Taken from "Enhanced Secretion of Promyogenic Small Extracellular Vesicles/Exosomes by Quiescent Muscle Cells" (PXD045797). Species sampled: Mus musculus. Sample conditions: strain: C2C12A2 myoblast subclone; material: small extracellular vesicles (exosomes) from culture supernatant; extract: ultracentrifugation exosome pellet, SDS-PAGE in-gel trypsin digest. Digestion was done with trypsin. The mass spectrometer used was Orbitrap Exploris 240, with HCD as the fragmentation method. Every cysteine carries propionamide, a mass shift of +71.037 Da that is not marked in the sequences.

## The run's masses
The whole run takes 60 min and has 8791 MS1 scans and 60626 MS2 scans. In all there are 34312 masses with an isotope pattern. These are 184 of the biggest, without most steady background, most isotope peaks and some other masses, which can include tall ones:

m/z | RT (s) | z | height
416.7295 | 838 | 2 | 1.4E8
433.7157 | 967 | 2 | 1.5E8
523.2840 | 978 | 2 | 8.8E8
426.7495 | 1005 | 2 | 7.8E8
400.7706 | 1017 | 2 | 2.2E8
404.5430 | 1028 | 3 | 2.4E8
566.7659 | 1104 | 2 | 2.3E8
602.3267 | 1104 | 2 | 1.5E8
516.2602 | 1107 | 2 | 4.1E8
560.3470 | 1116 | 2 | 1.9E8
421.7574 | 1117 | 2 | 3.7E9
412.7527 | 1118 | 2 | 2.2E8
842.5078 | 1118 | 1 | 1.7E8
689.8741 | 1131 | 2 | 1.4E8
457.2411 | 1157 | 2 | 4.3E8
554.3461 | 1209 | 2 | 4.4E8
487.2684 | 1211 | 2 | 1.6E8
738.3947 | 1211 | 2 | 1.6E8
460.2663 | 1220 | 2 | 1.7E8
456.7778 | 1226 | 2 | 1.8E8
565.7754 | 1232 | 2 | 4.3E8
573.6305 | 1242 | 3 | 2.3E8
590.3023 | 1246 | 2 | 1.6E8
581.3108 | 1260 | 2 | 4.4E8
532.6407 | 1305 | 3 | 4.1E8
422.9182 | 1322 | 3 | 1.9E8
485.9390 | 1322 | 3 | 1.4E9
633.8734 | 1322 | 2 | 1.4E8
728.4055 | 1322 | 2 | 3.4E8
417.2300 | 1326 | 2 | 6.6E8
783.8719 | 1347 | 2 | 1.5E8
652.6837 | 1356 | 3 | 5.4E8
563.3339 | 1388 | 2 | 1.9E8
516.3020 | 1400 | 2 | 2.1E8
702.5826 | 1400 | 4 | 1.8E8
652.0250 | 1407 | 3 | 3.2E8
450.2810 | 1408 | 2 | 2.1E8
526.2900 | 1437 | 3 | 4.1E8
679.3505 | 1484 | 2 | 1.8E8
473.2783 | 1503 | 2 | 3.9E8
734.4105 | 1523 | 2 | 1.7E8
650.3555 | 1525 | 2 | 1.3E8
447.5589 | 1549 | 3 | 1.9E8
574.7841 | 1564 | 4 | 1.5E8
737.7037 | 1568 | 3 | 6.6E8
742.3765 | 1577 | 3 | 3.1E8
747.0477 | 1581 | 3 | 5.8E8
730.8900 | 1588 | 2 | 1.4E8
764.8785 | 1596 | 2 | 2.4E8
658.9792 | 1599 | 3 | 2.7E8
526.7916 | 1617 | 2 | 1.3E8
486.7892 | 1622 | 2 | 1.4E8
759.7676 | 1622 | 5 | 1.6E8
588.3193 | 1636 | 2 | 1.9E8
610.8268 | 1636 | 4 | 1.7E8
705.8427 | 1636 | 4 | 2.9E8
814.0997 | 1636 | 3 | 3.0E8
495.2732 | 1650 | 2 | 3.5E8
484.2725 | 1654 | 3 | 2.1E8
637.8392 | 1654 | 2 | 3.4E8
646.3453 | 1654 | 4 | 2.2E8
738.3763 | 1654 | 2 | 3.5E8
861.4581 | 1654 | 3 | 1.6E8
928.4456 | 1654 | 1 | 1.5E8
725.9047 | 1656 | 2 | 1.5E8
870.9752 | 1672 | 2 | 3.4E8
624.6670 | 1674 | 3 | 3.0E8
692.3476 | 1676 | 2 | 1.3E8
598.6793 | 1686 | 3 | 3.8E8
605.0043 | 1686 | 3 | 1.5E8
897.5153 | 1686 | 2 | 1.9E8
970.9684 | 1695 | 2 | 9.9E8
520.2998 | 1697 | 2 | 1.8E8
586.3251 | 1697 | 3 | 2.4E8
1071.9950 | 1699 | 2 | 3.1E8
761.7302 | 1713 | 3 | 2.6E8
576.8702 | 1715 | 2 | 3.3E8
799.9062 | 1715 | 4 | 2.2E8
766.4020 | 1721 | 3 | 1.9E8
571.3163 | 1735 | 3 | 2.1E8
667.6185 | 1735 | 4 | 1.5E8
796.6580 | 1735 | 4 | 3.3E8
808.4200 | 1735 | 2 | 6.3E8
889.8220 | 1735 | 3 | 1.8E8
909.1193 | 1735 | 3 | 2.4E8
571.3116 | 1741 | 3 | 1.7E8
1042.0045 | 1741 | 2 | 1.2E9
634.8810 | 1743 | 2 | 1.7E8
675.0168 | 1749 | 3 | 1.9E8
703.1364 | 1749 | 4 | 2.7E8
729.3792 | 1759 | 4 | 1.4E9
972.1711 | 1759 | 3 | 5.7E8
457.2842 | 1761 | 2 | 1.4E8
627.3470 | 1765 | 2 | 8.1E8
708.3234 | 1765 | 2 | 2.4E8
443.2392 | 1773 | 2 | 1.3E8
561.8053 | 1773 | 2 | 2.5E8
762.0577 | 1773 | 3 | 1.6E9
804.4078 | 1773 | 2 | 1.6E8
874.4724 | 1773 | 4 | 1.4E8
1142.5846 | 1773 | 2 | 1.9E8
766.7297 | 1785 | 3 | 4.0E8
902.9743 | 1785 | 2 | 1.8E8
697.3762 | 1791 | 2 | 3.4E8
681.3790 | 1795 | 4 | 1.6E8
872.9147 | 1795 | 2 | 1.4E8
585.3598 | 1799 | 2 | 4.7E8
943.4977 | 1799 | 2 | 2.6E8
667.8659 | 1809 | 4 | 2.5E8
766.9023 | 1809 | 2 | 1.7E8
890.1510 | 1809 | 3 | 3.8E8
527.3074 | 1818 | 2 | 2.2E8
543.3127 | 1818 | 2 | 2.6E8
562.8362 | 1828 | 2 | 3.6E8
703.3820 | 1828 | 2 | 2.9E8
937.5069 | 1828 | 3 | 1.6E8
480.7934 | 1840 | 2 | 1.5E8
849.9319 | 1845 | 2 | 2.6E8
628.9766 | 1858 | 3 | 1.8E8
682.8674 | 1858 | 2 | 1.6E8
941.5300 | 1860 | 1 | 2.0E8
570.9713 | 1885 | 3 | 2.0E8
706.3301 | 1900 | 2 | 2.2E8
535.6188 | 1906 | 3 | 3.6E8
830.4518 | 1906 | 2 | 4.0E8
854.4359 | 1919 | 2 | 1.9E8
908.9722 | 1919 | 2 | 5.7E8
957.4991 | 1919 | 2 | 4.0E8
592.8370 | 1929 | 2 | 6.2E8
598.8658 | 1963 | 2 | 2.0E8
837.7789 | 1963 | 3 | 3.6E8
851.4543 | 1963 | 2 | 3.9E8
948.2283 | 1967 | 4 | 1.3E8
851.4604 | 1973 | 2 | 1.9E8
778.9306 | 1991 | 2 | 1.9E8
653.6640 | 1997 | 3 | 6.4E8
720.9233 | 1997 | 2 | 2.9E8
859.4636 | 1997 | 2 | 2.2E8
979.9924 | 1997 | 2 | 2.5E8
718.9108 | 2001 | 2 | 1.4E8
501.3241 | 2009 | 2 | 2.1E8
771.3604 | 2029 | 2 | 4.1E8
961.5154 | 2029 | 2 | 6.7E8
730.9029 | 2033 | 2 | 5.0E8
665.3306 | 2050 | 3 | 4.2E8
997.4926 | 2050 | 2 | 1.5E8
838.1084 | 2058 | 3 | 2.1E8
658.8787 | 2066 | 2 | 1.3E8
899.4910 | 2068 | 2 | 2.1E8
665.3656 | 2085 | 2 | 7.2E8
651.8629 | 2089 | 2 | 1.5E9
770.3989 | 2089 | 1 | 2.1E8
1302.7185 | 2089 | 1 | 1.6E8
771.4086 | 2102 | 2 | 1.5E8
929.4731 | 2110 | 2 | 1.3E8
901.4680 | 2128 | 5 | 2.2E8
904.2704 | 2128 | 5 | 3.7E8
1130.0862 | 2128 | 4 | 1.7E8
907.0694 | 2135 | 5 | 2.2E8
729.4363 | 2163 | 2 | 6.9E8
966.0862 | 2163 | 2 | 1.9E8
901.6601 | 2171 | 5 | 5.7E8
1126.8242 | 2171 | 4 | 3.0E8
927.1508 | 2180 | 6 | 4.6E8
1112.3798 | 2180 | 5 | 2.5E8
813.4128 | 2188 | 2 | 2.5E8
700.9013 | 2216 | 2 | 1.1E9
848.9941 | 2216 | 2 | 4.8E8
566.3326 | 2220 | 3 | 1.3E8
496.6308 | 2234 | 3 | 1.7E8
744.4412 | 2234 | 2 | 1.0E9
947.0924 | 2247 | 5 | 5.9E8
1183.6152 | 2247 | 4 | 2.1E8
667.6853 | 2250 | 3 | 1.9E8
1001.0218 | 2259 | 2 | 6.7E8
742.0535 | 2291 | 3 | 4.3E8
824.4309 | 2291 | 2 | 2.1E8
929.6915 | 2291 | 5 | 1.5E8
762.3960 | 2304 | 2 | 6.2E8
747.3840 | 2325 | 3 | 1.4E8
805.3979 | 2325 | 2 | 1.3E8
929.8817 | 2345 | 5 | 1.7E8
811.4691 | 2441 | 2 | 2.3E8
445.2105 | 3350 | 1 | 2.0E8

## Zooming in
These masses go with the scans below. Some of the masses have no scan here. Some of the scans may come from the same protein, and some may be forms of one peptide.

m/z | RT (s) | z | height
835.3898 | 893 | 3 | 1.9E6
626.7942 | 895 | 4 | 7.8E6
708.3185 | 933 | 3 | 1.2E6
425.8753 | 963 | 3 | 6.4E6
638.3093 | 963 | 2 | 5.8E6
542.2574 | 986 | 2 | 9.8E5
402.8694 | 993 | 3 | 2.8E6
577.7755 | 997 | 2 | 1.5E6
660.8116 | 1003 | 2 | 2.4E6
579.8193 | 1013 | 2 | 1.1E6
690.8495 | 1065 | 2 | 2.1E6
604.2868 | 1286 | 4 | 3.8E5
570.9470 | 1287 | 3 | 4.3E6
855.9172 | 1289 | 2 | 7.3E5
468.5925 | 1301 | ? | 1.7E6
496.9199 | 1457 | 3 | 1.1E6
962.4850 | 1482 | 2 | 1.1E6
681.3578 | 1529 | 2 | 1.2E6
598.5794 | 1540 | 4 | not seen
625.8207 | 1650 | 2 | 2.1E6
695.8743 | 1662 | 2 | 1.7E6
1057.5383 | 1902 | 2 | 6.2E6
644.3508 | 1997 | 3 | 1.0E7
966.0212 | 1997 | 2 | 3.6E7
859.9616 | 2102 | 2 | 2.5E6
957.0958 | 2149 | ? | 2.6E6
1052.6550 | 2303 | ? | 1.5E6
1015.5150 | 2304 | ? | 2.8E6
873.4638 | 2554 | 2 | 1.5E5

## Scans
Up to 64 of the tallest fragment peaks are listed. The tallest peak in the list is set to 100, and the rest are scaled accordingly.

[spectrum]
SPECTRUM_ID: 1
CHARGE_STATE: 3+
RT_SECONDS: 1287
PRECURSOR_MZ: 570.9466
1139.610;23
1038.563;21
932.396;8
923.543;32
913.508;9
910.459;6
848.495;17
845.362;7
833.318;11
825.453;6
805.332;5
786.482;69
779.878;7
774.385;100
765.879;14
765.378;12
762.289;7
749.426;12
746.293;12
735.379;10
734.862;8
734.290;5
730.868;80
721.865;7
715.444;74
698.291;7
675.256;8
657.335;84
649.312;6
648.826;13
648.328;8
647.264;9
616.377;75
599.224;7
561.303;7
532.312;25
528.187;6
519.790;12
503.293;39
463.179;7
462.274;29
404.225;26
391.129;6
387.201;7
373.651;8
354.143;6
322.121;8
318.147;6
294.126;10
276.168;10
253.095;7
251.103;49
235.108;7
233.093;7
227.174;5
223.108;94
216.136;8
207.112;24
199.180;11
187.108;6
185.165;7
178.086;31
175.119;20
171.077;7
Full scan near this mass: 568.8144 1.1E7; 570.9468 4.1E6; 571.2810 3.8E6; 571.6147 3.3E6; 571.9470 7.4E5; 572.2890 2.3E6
Assignments:
- 175.12: y1
- 276.17: y2
- 404.23: y3
- 503.29: y4
- 616.38: y5
- 715.44: y6
- 786.48: y7
- 923.54: y8
- 462.27: y8++
- 1038.56: y9
- 519.79: y9++
- 1139.61: y10
- 657.34: y11++
- 730.87: y12++
- 774.39: y13++
- 251.10: b2
- 463.18: b7++
- 387.20: y3-NH3
- 561.30: y10-H2O++
- 648.33: y11-H2O++
- 648.83: y11-NH3++
- 721.87: y12-H2O++
- 765.38: y13-H2O++
- 233.09: b2-H2O
- 223.11: a2
- 207.11: int. SF-CO
- 235.11: int. SF
- 253.10: int. DH
- 294.13: int. FC-CO
- 322.12: int. FC
- 354.14: int. TDH
- 391.13: int. CTD
- 528.19: int. CTDH
- 765.88: y13-H2O++ iso1
Possible peptides:
#1 YSFCTDHAVLVQTR (prob. 99%)
From: Fibronectin (Fn1, P11276)

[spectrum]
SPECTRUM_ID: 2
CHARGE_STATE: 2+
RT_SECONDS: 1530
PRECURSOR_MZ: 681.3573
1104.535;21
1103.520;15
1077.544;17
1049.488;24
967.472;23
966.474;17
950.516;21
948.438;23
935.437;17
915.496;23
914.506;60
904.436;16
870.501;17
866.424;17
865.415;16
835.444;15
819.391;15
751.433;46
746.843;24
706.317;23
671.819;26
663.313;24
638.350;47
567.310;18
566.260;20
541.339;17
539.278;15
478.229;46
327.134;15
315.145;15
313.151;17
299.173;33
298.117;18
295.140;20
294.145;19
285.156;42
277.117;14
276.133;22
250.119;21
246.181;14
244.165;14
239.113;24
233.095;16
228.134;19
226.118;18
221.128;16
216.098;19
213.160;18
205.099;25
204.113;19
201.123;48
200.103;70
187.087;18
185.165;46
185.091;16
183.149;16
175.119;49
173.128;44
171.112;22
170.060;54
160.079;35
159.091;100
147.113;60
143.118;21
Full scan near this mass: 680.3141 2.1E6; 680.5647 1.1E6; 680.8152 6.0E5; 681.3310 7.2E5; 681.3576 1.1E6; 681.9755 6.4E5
Assignments:
- 147.11: y1
- 246.18: y2
- 567.31: y5
- 638.35: y6
- 751.43: y7
- 914.51: y8
- 1077.54: y9
- 539.28: y9++
- 171.11: b2
- 285.16: b3
- 866.42: b8
- 143.12: a2
Possible peptides:
#1 LGNYYIAASYVK (prob. 99%)
From: Gamma-glutamyl hydrolase (Ggh, Q9Z0L8)

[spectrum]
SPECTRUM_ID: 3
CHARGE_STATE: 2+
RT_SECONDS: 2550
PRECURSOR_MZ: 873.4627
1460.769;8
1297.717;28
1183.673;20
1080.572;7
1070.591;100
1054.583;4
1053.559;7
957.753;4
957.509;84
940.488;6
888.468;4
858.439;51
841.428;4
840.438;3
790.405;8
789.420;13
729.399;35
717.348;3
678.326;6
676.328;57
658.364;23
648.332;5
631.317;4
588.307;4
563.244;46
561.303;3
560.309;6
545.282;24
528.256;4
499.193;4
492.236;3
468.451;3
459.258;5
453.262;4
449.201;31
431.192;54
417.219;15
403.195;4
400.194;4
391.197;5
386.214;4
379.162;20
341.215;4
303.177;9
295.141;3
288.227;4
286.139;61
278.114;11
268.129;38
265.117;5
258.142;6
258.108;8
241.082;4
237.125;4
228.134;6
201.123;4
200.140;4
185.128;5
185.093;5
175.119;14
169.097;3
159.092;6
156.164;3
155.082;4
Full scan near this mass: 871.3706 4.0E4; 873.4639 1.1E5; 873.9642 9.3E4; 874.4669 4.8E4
Assignments:
- 175.12: y1
- 303.18: y2
- 417.22: y3
- 545.28: y4
- 658.36: y5
- 729.40: y6
- 858.44: y7
- 957.51: y8
- 1070.59: y9
- 1183.67: y10
- 1297.72: y11
- 1460.77: y12
- 185.09: b2
- 286.14: b3
- 449.20: b4
- 563.24: b5
- 676.33: b6
- 789.42: b7
- 400.19: y3-NH3
- 528.26: y4-NH3
- 840.44: y7-H2O
- 940.49: y8-NH3
- 1053.56: y9-NH3
- 268.13: b3-H2O
- 431.19: b4-H2O
- 258.14: a3
- 648.33: a6
- 185.13: int. AL
- 200.14: int. NI-CO
- 201.12: int. VT
- 228.13: int. NI
- 237.13: int. TY-CO
- 265.12: int. TY
- 278.11: int. YN
- 341.22: int. NII
- 379.16: int. TYN
- 391.20: int. YNI
Possible peptides:
#1 (fo)-GVTYNIIVEALQNQR (prob. 90%)
From: Fibronectin (Fn1, P11276)

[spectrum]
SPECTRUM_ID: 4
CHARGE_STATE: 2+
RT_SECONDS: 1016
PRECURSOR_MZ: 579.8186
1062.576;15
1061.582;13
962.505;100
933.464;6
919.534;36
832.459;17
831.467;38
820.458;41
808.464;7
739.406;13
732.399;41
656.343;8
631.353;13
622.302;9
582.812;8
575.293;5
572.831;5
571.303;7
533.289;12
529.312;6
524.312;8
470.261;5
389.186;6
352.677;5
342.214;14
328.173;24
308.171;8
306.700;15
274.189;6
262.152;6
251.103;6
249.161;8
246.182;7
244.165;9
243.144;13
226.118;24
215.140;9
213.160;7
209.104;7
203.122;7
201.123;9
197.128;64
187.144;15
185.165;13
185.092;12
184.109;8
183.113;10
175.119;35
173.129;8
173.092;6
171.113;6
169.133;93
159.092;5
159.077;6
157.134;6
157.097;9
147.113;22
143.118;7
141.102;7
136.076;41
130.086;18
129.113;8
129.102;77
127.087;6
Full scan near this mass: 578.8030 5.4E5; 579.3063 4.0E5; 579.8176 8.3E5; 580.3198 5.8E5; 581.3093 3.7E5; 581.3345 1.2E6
Assignments:
- 175.12: y1
- 274.19: y2
- 631.35: y5
- 732.40: y6
- 831.47: y7
- 962.51: y8
- 1061.58: y9
- 197.13: b2
- 328.17: b3
- 656.34: b6
- 169.13: a2
- 571.30: precursor-NH3++
- 173.13: int. VT-CO
- 183.11: int. VT-H2O
- 201.12: int. VT
- 129.11: immonium R
- 1062.58: y9 iso1
Possible peptides:
#1 PVMVTQQTVR (prob. 99%)
From: Myosin-binding protein H (Mybph, P70402)

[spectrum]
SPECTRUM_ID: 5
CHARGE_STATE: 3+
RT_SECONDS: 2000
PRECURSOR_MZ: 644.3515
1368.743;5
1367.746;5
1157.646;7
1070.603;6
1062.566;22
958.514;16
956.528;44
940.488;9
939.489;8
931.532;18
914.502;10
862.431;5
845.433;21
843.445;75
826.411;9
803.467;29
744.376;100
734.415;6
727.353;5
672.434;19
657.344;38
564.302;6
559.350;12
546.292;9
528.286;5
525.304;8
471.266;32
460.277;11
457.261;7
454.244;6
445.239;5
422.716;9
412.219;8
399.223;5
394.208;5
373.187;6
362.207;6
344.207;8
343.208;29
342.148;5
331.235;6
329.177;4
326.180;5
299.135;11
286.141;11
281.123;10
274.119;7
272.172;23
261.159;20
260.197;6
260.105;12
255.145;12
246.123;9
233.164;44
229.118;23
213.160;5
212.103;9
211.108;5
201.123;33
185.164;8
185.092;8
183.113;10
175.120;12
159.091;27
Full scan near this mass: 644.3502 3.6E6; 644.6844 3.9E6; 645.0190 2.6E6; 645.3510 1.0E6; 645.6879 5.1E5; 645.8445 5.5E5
Assignments:
- 175.12: y1
- 272.17: y2
- 343.21: y3
- 471.27: y4
- 657.34: y5
- 329.18: y5++
- 744.38: y6
- 843.45: y7
- 956.53: y8
- 1367.75: y12
- 261.16: b2
- 362.21: b3
- 564.30: b5
- 862.43: b8
- 255.15: y2-NH3
- 326.18: y3-NH3
- 454.24: y4-NH3
- 727.35: y6-NH3
- 445.24: b4-H2O
- 546.29: b5-H2O
- 233.16: a2
- 183.11: int. SL-H2O
- 185.16: int. LV-CO
- 201.12: int. SL
- 212.10: int. PN
- 213.16: int. LV
- 246.12: int. SW-CO
- 274.12: int. SW
- 281.12: int. PNS-H2O
- 299.14: int. PNS
- 373.19: int. VSW
- 412.22: int. PNSL
- 525.30: int. PNSLL
- 159.09: immonium W
- 1368.74: y12 iso1
Possible peptides:
#1 FLTTTPNSLLVSWQAPR (prob. 99%)
From: Fibronectin (Fn1, P11276)

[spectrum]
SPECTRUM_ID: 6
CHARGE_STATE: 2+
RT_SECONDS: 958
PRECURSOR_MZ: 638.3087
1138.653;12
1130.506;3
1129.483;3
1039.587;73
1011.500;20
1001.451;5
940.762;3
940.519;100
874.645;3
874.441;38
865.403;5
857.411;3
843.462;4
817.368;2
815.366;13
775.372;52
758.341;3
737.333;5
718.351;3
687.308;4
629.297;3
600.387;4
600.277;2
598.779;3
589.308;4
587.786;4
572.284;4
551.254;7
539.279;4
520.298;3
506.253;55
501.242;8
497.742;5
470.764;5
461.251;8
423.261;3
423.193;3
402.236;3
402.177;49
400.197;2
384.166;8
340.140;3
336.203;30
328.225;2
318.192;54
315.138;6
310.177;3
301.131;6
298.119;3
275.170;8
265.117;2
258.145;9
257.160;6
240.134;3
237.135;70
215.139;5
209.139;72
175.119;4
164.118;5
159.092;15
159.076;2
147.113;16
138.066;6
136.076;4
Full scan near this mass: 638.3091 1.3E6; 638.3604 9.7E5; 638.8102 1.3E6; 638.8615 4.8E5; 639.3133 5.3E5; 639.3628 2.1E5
Assignments:
- 147.11: y1
- 275.17: y2
- 461.25: y3
- 589.31: y4
- 718.35: y5
- 775.37: y6
- 874.44: y7
- 1011.50: y8
- 506.25: y8++
- 587.79: y9++
- 265.12: b2
- 402.18: b3
- 501.24: b4
- 687.31: b6
- 815.37: b7
- 1001.45: b8
- 257.16: y2-H2O
- 258.15: y2-NH3
- 572.28: y4-NH3
- 758.34: y6-NH3
- 857.41: y7-NH3
- 497.74: y8-NH3++
- 384.17: b3-H2O
- 629.30: precursor-H2O++
- 400.20: int. YHV
- 136.08: immonium Y
- 159.09: immonium W
Possible peptides:
#1 TYHVGEQWQK (prob. 99%)
From: Fibronectin (Fn1, P11276)
Likely interfering peptide: HVVPNEVVVQR/2 at m/z 638.36, with y1 175.12, b2 237.14, b3 336.20, y7 843.46, y8 940.52, y9 1039.59, y10 1138.65

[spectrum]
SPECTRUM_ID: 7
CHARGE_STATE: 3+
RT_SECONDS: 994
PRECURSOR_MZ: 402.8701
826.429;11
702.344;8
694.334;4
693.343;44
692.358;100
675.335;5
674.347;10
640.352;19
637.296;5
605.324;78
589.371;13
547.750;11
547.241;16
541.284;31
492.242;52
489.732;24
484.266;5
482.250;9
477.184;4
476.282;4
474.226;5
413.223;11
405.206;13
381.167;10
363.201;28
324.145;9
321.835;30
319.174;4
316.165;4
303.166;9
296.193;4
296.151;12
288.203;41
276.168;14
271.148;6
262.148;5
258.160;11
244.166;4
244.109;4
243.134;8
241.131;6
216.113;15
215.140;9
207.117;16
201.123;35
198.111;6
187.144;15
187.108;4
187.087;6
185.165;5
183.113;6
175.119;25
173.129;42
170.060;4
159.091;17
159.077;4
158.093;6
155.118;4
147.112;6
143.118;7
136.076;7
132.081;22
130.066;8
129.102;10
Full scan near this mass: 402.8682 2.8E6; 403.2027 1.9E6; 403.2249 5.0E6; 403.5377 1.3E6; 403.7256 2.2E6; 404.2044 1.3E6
Assignments:
- 175.12: y1
- 276.17: y2
- 413.22: y3
- 207.12: y3++
- 484.27: y4
- 541.28: y5
- 271.15: y5++
- 640.35: y6
- 826.43: y7
- 482.25: y8++
- 321.84: y8+++
- 244.11: b2
- 381.17: b3
- 158.09: y1-NH3
- 258.16: y2-H2O
- 198.11: y3-H2O++
- 405.21: y7-NH3++
- 216.11: a2
- 159.09: immonium W
Possible peptides:
#1 GWHWVGAHTR (prob. 99%)
From: N-acetylmuramoyl-L-alanine amidase (Pglyrp2, Q8VCS0)

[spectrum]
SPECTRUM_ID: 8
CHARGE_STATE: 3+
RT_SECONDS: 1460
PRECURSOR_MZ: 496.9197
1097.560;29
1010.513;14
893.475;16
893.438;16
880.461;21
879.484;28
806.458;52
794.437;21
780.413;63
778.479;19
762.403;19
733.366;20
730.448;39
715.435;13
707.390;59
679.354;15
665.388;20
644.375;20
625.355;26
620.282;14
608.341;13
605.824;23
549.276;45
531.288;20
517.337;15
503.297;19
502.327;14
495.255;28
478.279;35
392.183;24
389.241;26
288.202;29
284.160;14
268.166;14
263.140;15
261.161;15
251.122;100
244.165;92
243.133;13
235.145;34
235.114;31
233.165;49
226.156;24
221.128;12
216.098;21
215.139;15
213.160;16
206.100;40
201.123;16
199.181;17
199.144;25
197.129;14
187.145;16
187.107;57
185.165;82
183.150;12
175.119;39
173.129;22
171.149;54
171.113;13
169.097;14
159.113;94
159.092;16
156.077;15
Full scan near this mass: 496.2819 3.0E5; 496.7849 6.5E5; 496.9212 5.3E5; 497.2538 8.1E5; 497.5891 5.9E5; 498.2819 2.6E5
Assignments:
- 244.17: y2
- 478.28: y4
- 625.36: y5
- 762.40: y6
- 1010.51: y8
- 1097.56: y9
- 549.28: y9++
- 605.82: y10++
- 679.35: y11++
- 226.16: y2-H2O
- 251.12: a2
Possible peptides:
#1 MFISTFHFPHPK (prob. 99%)
From: Torsin-3A (Tor3a, Q9ER38)
Likely interfering peptide: IVDYLLEK/2 at m/z 496.79, with b2 213.16, y3 389.24, y5 665.39, y6 780.41, y7 879.48

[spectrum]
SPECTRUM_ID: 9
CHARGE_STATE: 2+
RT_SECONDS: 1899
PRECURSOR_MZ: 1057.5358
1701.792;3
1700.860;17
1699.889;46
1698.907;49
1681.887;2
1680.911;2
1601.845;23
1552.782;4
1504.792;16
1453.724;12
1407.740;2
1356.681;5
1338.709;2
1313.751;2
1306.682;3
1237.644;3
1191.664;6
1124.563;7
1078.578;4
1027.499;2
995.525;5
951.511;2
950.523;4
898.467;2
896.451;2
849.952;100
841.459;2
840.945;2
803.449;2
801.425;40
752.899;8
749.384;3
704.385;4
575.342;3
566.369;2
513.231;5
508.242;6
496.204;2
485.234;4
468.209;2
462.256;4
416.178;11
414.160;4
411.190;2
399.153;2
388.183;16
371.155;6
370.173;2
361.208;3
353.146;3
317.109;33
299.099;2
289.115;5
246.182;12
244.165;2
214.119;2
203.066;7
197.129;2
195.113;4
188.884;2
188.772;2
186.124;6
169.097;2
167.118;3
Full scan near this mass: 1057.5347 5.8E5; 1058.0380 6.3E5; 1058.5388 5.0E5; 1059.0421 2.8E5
Assignments:
- 246.18: y2
- 361.21: y3
- 462.26: y4
- 575.34: y5
- 704.39: y6
- 803.45: y7
- 950.52: y8
- 1078.58: y9
- 1191.66: y10
- 1306.68: y11
- 1407.74: y12
- 1504.79: y13
- 752.90: y13++
- 1601.85: y14
- 801.43: y14++
- 1698.91: y15
- 849.95: y15++
- 203.07: b2
- 317.11: b3
- 416.18: b4
- 513.23: b5
- 840.95: y15-H2O++
- 299.10: b3-H2O
- 399.15: b4-NH3
- 496.20: b5-NH3
- 289.12: a3
- 388.18: a4
- 485.23: a5
- 167.12: int. PP-CO
- 186.12: int. NV-CO
- 195.11: int. PP
- 197.13: int. VP
- 214.12: int. NV
- 411.19: int. PPTD
- 508.24: int. PPPTD
Possible peptides:
#1 SDNVPPPTDLQFVELTDVK (prob. 99%)
From: Fibronectin (Fn1, P11276)

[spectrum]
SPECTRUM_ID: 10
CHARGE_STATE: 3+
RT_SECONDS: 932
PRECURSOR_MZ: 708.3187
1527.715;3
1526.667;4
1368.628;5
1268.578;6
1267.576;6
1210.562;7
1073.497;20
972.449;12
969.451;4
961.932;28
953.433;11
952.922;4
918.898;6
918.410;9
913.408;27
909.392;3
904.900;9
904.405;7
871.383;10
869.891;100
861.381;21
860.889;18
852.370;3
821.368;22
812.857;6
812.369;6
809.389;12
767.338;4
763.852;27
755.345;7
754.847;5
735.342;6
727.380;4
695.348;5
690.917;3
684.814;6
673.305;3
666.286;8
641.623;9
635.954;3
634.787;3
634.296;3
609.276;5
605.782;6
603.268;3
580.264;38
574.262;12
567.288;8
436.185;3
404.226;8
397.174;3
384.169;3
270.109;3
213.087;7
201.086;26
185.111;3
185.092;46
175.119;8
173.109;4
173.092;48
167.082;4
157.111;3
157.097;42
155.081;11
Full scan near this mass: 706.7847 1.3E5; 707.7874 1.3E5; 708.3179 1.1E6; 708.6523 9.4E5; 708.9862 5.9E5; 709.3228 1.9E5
Assignments:
- 175.12: y1
- 404.23: y3
- 567.29: y4
- 695.35: y5
- 809.39: y6
- 972.45: y7
- 1073.50: y8
- 1210.56: y9
- 605.78: y9++
- 1267.58: y10
- 634.30: y10++
- 1368.63: y11
- 684.81: y11++
- 735.34: y12++
- 763.85: y13++
- 821.37: y14++
- 869.89: y15++
- 913.41: y16++
- 609.28: y16+++
- 961.93: y17++
- 641.62: y17+++
- 201.09: b2
- 754.85: y13-H2O++
- 755.35: y13-NH3++
- 812.37: y14-H2O++
- 812.86: y14-NH3++
- 860.89: y15-H2O++
- 861.38: y15-NH3++
- 904.41: y16-H2O++
- 904.90: y16-NH3++
- 952.92: y17-H2O++
- 953.43: y17-NH3++
- 173.09: a2
- 157.10: int. PS-CO
- 167.08: int. PS-H2O
- 185.09: int. PS
- 213.09: int. PD
- 270.11: int. PDG
- 397.17: int. PSPD
- 1268.58: y10 iso1
Possible peptides:
#1 AEPSPDGTTGHTYNQYTQR (prob. 99%)
From: Fibronectin (Fn1, P11276)

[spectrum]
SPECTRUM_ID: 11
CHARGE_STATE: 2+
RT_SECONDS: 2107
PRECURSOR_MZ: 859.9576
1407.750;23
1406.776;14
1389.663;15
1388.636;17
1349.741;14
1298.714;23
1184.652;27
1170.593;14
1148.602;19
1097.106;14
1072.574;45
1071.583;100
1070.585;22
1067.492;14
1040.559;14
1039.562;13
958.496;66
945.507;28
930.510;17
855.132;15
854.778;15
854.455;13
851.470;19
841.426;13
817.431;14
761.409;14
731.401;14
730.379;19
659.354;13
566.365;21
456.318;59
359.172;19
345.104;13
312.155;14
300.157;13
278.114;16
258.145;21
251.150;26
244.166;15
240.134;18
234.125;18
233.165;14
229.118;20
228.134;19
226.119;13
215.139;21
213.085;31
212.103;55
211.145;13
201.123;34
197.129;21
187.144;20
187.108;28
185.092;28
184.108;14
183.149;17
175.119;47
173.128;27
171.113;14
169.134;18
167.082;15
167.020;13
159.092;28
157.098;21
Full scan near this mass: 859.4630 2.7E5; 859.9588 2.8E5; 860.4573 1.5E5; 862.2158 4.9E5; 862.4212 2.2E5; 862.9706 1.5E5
Assignments:
- 175.12: y1
- 659.35: y5
- 730.38: y6
- 958.50: y8
- 1071.58: y9
- 1184.65: y10
- 1298.71: y11
- 731.40: y12++
- 157.10: b2
- 258.15: b3
- 761.41: b7
- 841.43: y7-H2O
- 240.13: b3-H2O
- 300.16: int. VEA
Possible peptides:
#1 GVTYNIIVEALQNQ(deam)R (prob. 50%)
#2 GVTYNIIVEALQ(deam)NQR (prob. 30%)
#3 GVTYNIIVEALQN(deam)QR (prob. 15%)
From: Fibronectin (Fn1, P11276)

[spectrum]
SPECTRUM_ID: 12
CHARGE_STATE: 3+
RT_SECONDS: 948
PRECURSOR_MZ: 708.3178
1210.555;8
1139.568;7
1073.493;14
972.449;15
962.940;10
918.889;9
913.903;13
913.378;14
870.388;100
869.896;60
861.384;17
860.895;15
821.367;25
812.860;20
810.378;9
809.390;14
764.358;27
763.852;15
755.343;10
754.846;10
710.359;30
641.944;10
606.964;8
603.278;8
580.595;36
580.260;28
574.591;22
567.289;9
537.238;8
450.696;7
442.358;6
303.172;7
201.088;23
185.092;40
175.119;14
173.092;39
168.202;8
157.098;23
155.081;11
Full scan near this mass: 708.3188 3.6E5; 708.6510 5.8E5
The same precursor as scan 10 and at about the same time. Shared peaks include that scan's y4, y6, y7, y8, y9, y13++, y14++ and y15++.
Assignments:
- 175.12: y1
- 303.17: y2
- 567.29: y4
- 809.39: y6
- 972.45: y7
- 1073.49: y8
- 1210.56: y9
- 763.85: y13++
- 821.37: y14++
- 869.90: y15++
- 201.09: b2
- 913.38: b10
- 754.85: y13-H2O++
- 755.34: y13-NH3++
- 812.86: y14-NH3++
- 860.90: y15-H2O++
- 861.38: y15-NH3++
- 173.09: a2
- 157.10: int. PS-CO
- 185.09: int. PS
- 764.36: y13++ iso1
Possible peptides:
#1 AEPSPDGTTGHTYNQYTQR (prob. 99%)
From: Fibronectin (Fn1, P11276)

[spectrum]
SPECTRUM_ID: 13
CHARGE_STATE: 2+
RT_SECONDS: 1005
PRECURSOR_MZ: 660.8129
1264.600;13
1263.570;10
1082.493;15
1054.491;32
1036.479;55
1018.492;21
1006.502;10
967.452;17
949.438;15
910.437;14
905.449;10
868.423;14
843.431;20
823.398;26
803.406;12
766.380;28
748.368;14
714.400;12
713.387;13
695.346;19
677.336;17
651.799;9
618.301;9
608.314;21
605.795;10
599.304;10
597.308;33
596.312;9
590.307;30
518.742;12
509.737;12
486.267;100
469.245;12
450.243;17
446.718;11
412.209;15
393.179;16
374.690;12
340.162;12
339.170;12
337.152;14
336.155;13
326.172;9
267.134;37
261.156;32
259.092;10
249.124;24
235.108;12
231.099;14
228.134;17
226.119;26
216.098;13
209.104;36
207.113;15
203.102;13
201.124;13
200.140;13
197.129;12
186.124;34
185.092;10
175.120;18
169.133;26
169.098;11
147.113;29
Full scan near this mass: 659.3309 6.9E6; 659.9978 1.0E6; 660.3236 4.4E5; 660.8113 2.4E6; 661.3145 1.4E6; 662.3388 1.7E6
Assignments:
- 267.13: y2
- 209.10: b2
- 450.24: b4
- 608.31: b6
- 695.35: b7
- 766.38: b8
- 823.40: b9
- 412.21: b9++
- 910.44: b10
- 967.45: b11
- 1054.49: b12
- 249.12: y2-H2O
- 336.16: y3-H2O
- 393.18: y4-H2O
- 590.31: b6-H2O
- 677.34: b7-H2O
- 339.17: b7-H2O++
- 748.37: b8-H2O
- 374.69: b8-H2O++
- 446.72: b10-H2O++
- 949.44: b11-H2O
- 1036.48: b12-H2O
- 518.74: b12-H2O++
- 651.80: precursor-H2O++
- 207.11: int. SF-CO
- 216.10: int. QS
- 235.11: int. SF
Possible peptides:
#1 HALQSASAGSGSFT (prob. 99%)
From: Fibronectin (Fn1, P11276)

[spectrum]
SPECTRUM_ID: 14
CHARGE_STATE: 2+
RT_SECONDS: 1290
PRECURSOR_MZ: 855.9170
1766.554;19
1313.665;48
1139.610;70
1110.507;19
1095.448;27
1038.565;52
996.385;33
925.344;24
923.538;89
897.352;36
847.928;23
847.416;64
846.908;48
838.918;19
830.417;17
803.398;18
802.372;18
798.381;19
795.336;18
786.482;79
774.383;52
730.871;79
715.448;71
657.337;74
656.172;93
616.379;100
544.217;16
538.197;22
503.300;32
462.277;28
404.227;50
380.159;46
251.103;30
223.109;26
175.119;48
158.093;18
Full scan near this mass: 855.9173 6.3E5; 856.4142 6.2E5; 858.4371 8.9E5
The same neutral mass as scan 1, at another charge and at about the same time. Shared peaks include that scan's y7, y8, y8++, y9, y10, y11++, y12++ and y13++.
Assignments:
- 175.12: y1
- 404.23: y3
- 503.30: y4
- 616.38: y5
- 715.45: y6
- 786.48: y7
- 923.54: y8
- 462.28: y8++
- 1038.57: y9
- 1139.61: y10
- 1313.67: y11
- 657.34: y11++
- 730.87: y12++
- 774.38: y13++
- 251.10: b2
- 925.34: b7
- 996.39: b8
- 1095.45: b9
- 158.09: y1-NH3
- 380.16: b3-H2O
- 223.11: a2
- 897.35: a7
- 846.91: precursor-H2O++
- 847.42: precursor-NH3++
- 538.20: int. FCTD
Possible peptides:
#1 YSFCTDHAVLVQTR (prob. 99%)
From: Fibronectin (Fn1, P11276)

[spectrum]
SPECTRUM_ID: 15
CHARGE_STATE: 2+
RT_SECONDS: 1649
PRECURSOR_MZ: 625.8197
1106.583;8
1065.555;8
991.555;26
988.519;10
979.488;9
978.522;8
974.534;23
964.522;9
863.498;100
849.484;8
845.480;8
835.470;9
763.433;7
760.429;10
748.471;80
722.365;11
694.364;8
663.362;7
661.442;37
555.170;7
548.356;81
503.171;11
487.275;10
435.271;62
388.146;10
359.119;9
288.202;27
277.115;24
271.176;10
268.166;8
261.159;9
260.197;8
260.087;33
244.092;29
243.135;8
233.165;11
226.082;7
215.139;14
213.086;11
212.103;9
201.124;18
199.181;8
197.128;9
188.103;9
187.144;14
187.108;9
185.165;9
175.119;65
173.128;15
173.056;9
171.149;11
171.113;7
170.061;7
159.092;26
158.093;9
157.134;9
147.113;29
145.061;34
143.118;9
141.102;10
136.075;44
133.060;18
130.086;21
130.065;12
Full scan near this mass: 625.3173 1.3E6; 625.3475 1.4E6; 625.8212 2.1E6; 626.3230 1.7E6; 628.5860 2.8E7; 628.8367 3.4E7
Assignments:
- 175.12: y1
- 288.20: y2
- 435.27: y3
- 548.36: y4
- 661.44: y5
- 748.47: y6
- 863.50: y7
- 991.56: y8
- 1106.58: y9
- 145.06: b2
- 260.09: b3
- 388.15: b4
- 503.17: b5
- 158.09: y1-NH3
- 271.18: y2-NH3
- 845.48: y7-H2O
- 974.53: y8-NH3
- 487.28: y8-H2O++
- 173.06: int. GD
- 173.13: int. SI-CO
- 201.12: int. SI
- 233.17: int. LF-CO
- 244.09: int. DQ
- 261.16: int. LF
- 359.12: int. DQD
Possible peptides:
#1 SGDQDSILFIR (prob. 99%)
From: Myosin-binding protein H (Mybph, P70402)

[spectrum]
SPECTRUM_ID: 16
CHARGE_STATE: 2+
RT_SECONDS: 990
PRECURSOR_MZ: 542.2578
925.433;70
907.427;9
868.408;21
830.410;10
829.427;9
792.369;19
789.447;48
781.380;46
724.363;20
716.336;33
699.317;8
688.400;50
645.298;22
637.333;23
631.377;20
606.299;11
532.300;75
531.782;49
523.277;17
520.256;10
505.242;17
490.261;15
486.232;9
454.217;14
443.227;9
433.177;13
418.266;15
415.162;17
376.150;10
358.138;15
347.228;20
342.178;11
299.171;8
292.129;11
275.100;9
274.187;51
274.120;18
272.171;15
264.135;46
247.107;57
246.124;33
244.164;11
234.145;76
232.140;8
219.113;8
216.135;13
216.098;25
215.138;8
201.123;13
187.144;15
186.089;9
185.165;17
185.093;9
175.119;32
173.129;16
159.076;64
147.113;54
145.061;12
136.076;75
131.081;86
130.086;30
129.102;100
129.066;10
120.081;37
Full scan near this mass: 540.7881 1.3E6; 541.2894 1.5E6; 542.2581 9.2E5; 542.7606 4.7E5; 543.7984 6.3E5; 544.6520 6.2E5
Assignments:
- 175.12: y1
- 274.19: y2
- 490.26: y4
- 637.33: y5
- 724.36: y6
- 781.38: y7
- 868.41: y8
- 925.43: y9
- 159.08: b2
- 216.10: b3
- 907.43: y9-H2O
- 454.22: y9-H2O++
- 131.08: a2
- 274.12: int. GSF-H2O
- 292.13: int. GSF
- 120.08: immonium F
Possible peptides:
#1 SAGSGSFTDVR (prob. 99%)
From: Fibronectin (Fn1, P11276)

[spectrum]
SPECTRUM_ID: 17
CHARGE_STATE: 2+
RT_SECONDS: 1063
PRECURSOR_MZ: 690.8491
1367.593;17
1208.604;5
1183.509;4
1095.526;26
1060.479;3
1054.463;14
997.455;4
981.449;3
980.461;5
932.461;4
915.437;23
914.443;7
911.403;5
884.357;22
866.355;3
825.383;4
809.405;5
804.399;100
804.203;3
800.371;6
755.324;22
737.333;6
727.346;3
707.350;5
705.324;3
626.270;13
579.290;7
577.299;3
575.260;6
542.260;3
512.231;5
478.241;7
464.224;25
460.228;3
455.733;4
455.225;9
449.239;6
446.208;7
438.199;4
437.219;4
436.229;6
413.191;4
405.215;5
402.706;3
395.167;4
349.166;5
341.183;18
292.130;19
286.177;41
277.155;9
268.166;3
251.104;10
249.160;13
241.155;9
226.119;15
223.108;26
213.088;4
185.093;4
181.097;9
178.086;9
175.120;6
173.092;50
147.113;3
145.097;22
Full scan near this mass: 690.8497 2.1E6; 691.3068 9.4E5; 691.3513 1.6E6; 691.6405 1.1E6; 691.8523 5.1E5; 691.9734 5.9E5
Assignments:
- 341.18: y3
- 478.24: y4
- 579.29: y5
- 707.35: y6
- 804.40: y7
- 402.71: y7++
- 932.46: y8
- 1095.53: y9
- 1208.60: y10
- 173.09: b2
- 286.18: b3
- 449.24: b4
- 577.30: b5
- 226.12: y2-H2O
- 460.23: y4-H2O
- 914.44: y8-H2O
- 915.44: y8-NH3
- 268.17: b3-H2O
- 145.10: a2
- 249.16: int. IY-CO
- 277.16: int. IY
- 292.13: int. YQ
- 405.22: int. IYQ
- 455.23: int. QPQT
- 464.22: int. PQTH
Possible peptides:
#1 TAIYQPQTHPQP (prob. 99%)
From: Fibronectin (Fn1, P11276)

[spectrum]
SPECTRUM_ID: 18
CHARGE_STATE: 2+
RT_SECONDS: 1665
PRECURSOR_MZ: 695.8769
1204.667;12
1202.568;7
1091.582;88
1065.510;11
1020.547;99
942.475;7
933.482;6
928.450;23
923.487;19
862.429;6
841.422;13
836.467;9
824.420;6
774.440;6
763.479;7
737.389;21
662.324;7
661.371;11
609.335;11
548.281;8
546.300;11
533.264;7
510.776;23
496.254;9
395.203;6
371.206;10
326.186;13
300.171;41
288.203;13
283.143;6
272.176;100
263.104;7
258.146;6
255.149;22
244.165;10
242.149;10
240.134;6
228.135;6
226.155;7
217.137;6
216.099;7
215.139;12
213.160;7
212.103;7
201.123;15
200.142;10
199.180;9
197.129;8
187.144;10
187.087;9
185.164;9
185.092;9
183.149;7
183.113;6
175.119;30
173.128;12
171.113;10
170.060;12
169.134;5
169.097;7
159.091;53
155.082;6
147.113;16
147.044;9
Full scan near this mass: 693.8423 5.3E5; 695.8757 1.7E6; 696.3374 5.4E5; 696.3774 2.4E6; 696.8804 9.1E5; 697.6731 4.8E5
Assignments:
- 175.12: y1
- 395.20: y3
- 496.25: y4
- 609.34: y5
- 737.39: y6
- 836.47: y7
- 923.49: y8
- 1020.55: y9
- 510.78: y9++
- 1091.58: y10
- 546.30: y10++
- 1204.67: y11
- 300.17: b2
- 371.21: b3
- 272.18: a2
- 169.10: int. AP
- 185.09: int. PS
- 187.14: int. LT-CO
- 197.13: int. LT-H2O
- 215.14: int. LT
- 228.14: int. VQ
- 242.15: int. QL
- 159.09: immonium W
Possible peptides:
#1 WIAPSVQLTGYR (prob. 99%)
From: Fibronectin (Fn1, P11276)

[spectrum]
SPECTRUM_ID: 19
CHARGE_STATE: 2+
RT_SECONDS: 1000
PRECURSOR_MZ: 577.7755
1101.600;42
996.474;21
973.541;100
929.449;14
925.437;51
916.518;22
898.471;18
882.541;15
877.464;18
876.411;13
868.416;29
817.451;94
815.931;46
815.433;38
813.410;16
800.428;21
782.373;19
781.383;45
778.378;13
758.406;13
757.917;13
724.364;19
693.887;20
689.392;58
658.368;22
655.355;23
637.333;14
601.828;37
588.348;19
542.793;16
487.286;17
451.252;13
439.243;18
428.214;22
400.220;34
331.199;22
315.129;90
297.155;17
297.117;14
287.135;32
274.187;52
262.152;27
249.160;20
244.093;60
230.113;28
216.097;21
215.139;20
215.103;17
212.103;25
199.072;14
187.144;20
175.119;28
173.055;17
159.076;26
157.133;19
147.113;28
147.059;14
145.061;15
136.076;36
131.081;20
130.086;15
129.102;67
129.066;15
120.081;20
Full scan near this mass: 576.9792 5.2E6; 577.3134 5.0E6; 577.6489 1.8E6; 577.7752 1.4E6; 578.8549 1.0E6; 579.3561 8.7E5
Compared with scan 16, this peptide measures about 71.04 Da heavier. The peaks in common include that scan's y1, y2, y5, y6, y7, y8 and y9. Moved by the same mass: that scan's b2 to 230.11 (b3 here), b3 to 287.14 (b4 here).
Assignments:
- 175.12: y1
- 274.19: y2
- 637.33: y5
- 724.36: y6
- 781.38: y7
- 868.42: y8
- 925.44: y9
- 996.47: y10
- 159.08: b2
- 230.11: b3
- 287.14: b4
- 212.10: b3-H2O
- 131.08: a2
- 216.10: int. SAG
- 120.08: immonium F
Possible peptides:
#1 ASAGSGSFTDVR (prob. 99%)
From: Fibronectin (Fn1, P11276)

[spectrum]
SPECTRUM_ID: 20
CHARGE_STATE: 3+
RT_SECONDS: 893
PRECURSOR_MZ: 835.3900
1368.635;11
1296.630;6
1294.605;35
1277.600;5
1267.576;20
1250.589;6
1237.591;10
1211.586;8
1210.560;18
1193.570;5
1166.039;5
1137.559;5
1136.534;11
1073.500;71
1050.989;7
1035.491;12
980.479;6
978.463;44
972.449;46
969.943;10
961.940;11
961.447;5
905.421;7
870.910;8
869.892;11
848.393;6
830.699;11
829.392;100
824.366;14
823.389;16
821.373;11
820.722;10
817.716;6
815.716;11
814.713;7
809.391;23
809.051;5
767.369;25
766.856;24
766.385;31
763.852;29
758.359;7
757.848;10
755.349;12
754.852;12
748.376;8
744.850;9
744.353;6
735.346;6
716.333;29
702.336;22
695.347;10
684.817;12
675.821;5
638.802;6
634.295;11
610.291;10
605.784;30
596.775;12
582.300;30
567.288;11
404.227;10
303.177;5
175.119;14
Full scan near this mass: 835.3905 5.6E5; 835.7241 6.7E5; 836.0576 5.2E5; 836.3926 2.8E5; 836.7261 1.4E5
Compared with scan 10, the neutral mass is about 381.21 Da heavier. The peaks in common include scan 10's y10++, y11, y11++, y12++, y13++, y14++, y15++ and y17++. Moved by the same mass: that scan's b2 to 582.30 (b6 here).
Assignments:
- 175.12: y1
- 303.18: y2
- 404.23: y3
- 567.29: y4
- 695.35: y5
- 809.39: y6
- 972.45: y7
- 1073.50: y8
- 1210.56: y9
- 605.78: y9++
- 1267.58: y10
- 634.30: y10++
- 1368.64: y11
- 684.82: y11++
- 735.35: y12++
- 763.85: y13++
- 821.37: y14++
- 869.89: y15++
- 961.94: y17++
- 582.30: b6
- 766.39: b8
- 978.46: b10
- 1035.49: b11
- 1136.53: b12
- 1237.59: b13
- 1294.61: b14
- 716.33: b15++
- 766.86: b16++
- 848.39: b17++
- 905.42: b18++
- 596.78: y9-H2O++
- 675.82: y11-H2O++
- 754.85: y13-H2O++
- 755.35: y13-NH3++
- 748.38: b8-H2O
- 961.45: b10-NH3
- 610.29: b13-H2O++
- 638.80: b14-H2O++
- 757.85: b16-H2O++
- 829.39: precursor-H2O+++
Possible peptides:
#1 RPGAAEPSPDGTTGHTYNQYTQR (prob. 99%)
From: Fibronectin (Fn1, P11276)

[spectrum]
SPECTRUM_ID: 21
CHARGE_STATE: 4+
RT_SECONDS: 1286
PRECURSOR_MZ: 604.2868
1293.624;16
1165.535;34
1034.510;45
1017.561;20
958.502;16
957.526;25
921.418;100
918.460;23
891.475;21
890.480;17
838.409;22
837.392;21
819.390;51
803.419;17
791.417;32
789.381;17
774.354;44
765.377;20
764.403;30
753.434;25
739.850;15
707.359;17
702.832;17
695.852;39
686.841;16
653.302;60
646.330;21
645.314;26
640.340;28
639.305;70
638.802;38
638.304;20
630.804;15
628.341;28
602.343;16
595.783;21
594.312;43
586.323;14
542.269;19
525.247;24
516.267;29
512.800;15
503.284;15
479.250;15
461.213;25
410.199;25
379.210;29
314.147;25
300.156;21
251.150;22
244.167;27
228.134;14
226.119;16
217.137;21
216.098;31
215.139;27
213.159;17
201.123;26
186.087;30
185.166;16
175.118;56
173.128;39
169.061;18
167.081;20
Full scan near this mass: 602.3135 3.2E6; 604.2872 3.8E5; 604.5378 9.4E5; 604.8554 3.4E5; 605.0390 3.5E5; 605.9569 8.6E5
Assignments:
- 175.12: y1
- 379.21: y3
- 516.27: y4
- 645.31: y5
- 774.35: y6
- 921.42: y7
- 461.21: y7++
- 1034.51: y8
- 1165.54: y9
- 1293.62: y10
- 739.85: y12++
- 789.38: y13++
- 525.25: b5
- 653.30: b6
- 837.39: b8
- 638.30: y10-H2O++
- 638.80: y10-NH3++
- 702.83: y11-NH3++
- 819.39: b8-H2O
- 410.20: b8-H2O++
- 918.46: b9-H2O
- 186.09: int. GQ
- 226.12: int. QP
- 314.15: int. GQQ
Possible peptides:
#1 GTTHQQPSVGQQMIFEEHGFR (prob. 99%)
From: Fibronectin (Fn1, P11276)

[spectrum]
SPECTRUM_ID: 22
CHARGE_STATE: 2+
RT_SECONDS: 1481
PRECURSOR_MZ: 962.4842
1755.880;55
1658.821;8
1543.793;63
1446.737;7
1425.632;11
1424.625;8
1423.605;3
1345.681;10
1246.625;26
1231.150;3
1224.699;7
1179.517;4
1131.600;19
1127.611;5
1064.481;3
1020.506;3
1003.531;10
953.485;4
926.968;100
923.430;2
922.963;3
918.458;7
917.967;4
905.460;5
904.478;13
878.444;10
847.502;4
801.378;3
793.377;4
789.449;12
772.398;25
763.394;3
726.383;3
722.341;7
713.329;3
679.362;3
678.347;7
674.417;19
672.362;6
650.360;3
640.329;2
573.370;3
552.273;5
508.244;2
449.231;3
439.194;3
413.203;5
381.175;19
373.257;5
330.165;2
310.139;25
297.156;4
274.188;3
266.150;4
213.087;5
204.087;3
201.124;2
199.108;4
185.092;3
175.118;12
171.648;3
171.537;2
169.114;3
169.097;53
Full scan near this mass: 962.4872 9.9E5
Assignments:
- 175.12: y1
- 274.19: y2
- 373.26: y3
- 573.37: y5
- 674.42: y6
- 789.45: y7
- 904.48: y8
- 1003.53: y9
- 1131.60: y10
- 1246.63: y11
- 1345.68: y12
- 1446.74: y13
- 1543.79: y14
- 772.40: y14++
- 1658.82: y15
- 1755.88: y16
- 878.44: y16++
- 926.97: y17++
- 169.10: b2
- 266.15: b3
- 381.18: b4
- 678.35: b7
- 793.38: b8
- 1020.51: b10
- 763.39: y14-H2O++
- 917.97: y17-H2O++
- 918.46: y17-NH3++
- 953.49: precursor-H2O++
- 185.09: int. PD-CO
- 199.11: int. PT
- 201.12: int. TV
- 213.09: int. PD
- 310.14: int. PPD
- 413.20: int. DPTV
- 640.33: int. PTVDQV
Possible peptides:
#1 APPDPTVDQVDDTSIVVR (prob. 99%)
From: Fibronectin (Fn1, P11276)

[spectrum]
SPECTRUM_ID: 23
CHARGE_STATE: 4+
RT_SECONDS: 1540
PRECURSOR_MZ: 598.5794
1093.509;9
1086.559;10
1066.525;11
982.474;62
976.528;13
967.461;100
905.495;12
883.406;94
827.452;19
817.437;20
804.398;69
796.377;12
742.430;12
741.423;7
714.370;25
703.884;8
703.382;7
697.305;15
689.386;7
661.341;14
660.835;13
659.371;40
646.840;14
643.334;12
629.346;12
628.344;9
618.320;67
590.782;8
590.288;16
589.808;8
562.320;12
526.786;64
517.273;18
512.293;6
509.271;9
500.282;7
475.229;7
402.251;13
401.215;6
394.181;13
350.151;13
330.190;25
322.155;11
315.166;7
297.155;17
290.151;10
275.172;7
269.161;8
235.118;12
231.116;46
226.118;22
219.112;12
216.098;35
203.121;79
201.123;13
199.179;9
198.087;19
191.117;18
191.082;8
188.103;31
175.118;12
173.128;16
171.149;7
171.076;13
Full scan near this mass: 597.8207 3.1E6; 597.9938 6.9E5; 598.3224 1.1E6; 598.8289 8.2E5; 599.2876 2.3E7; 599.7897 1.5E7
Assignments:
- 275.17: y2
- 562.32: y5
- 659.37: y6
- 330.19: y6++
- 201.12: b2
- 646.84: b12++
- 703.38: b13++
- 817.44: b15++
- 173.13: a2
- 703.88: b13++ iso1
Possible peptides:
#1 VTLPHPNLHGPEILDVPSTVQK (prob. 90%)
From: Fibronectin (Fn1, P11276)

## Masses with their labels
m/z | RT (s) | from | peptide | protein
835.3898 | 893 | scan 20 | RPGAAEPSPDGTTGHTYNQYTQR | Fn1
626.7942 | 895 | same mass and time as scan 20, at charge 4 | RPGAAEPSPDGTTGHTYNQYTQR | Fn1
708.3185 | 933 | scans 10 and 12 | AEPSPDGTTGHTYNQYTQR | Fn1
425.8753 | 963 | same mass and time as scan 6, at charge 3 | TYHVGEQWQK | Fn1
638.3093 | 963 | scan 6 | TYHVGEQWQK | Fn1
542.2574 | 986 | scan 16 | SAGSGSFTDVR | Fn1
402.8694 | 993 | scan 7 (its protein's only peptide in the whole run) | GWHWVGAHTR | Pglyrp2 (rests on one peptide)
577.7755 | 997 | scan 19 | ASAGSGSFTDVR | Fn1
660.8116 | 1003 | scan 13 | HALQSASAGSGSFT | Fn1
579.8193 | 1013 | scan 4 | PVMVTQQTVR | Mybph
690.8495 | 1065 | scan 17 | TAIYQPQTHPQP | Fn1
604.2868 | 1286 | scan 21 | GTTHQQPSVGQQMIFEEHGFR | Fn1
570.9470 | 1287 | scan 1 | YSFCTDHAVLVQTR | Fn1
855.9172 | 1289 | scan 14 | YSFCTDHAVLVQTR | Fn1
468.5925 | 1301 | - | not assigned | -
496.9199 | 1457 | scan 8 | MFISTFHFPHPK | Tor3a
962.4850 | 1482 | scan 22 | APPDPTVDQVDDTSIVVR | Fn1
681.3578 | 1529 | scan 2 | LGNYYIAASYVK | Ggh
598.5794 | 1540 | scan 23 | VTLPHPNLHGPEILDVPSTVQK | Fn1
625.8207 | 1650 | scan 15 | SGDQDSILFIR | Mybph
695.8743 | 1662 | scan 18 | WIAPSVQLTGYR | Fn1
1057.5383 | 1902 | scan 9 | SDNVPPPTDLQFVELTDVK | Fn1
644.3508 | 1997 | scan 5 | FLTTTPNSLLVSWQAPR | Fn1
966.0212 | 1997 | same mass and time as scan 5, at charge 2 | FLTTTPNSLLVSWQAPR | Fn1
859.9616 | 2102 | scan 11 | GVTYNIIVEALQNQ(deam)R (site uncertain) | Fn1
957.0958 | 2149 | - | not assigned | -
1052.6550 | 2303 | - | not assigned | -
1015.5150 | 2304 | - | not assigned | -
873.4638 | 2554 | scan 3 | (fo)-GVTYNIIVEALQNQR | Fn1

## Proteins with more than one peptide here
- Scans 1, 3, 5, 6, 9, 10, 11, 12, 13, 14, 16, 17, 18, 19, 20, 21, 22 and 23: 15 peptides of Fibronectin (Fn1, P11276). These scans cover residues 274-302, 398-411, 812-829, 903-921, 1832-1843, 2001-2017, 2088-2109, 2128-2148, 2255-2269, 2391-2400 and 2425-2447 of its 2477 residues.
- Scans 4 and 15: 2 peptides of Myosin-binding protein H (Mybph, P70402). These scans cover residues 130-139 and 230-240 of its 483 residues.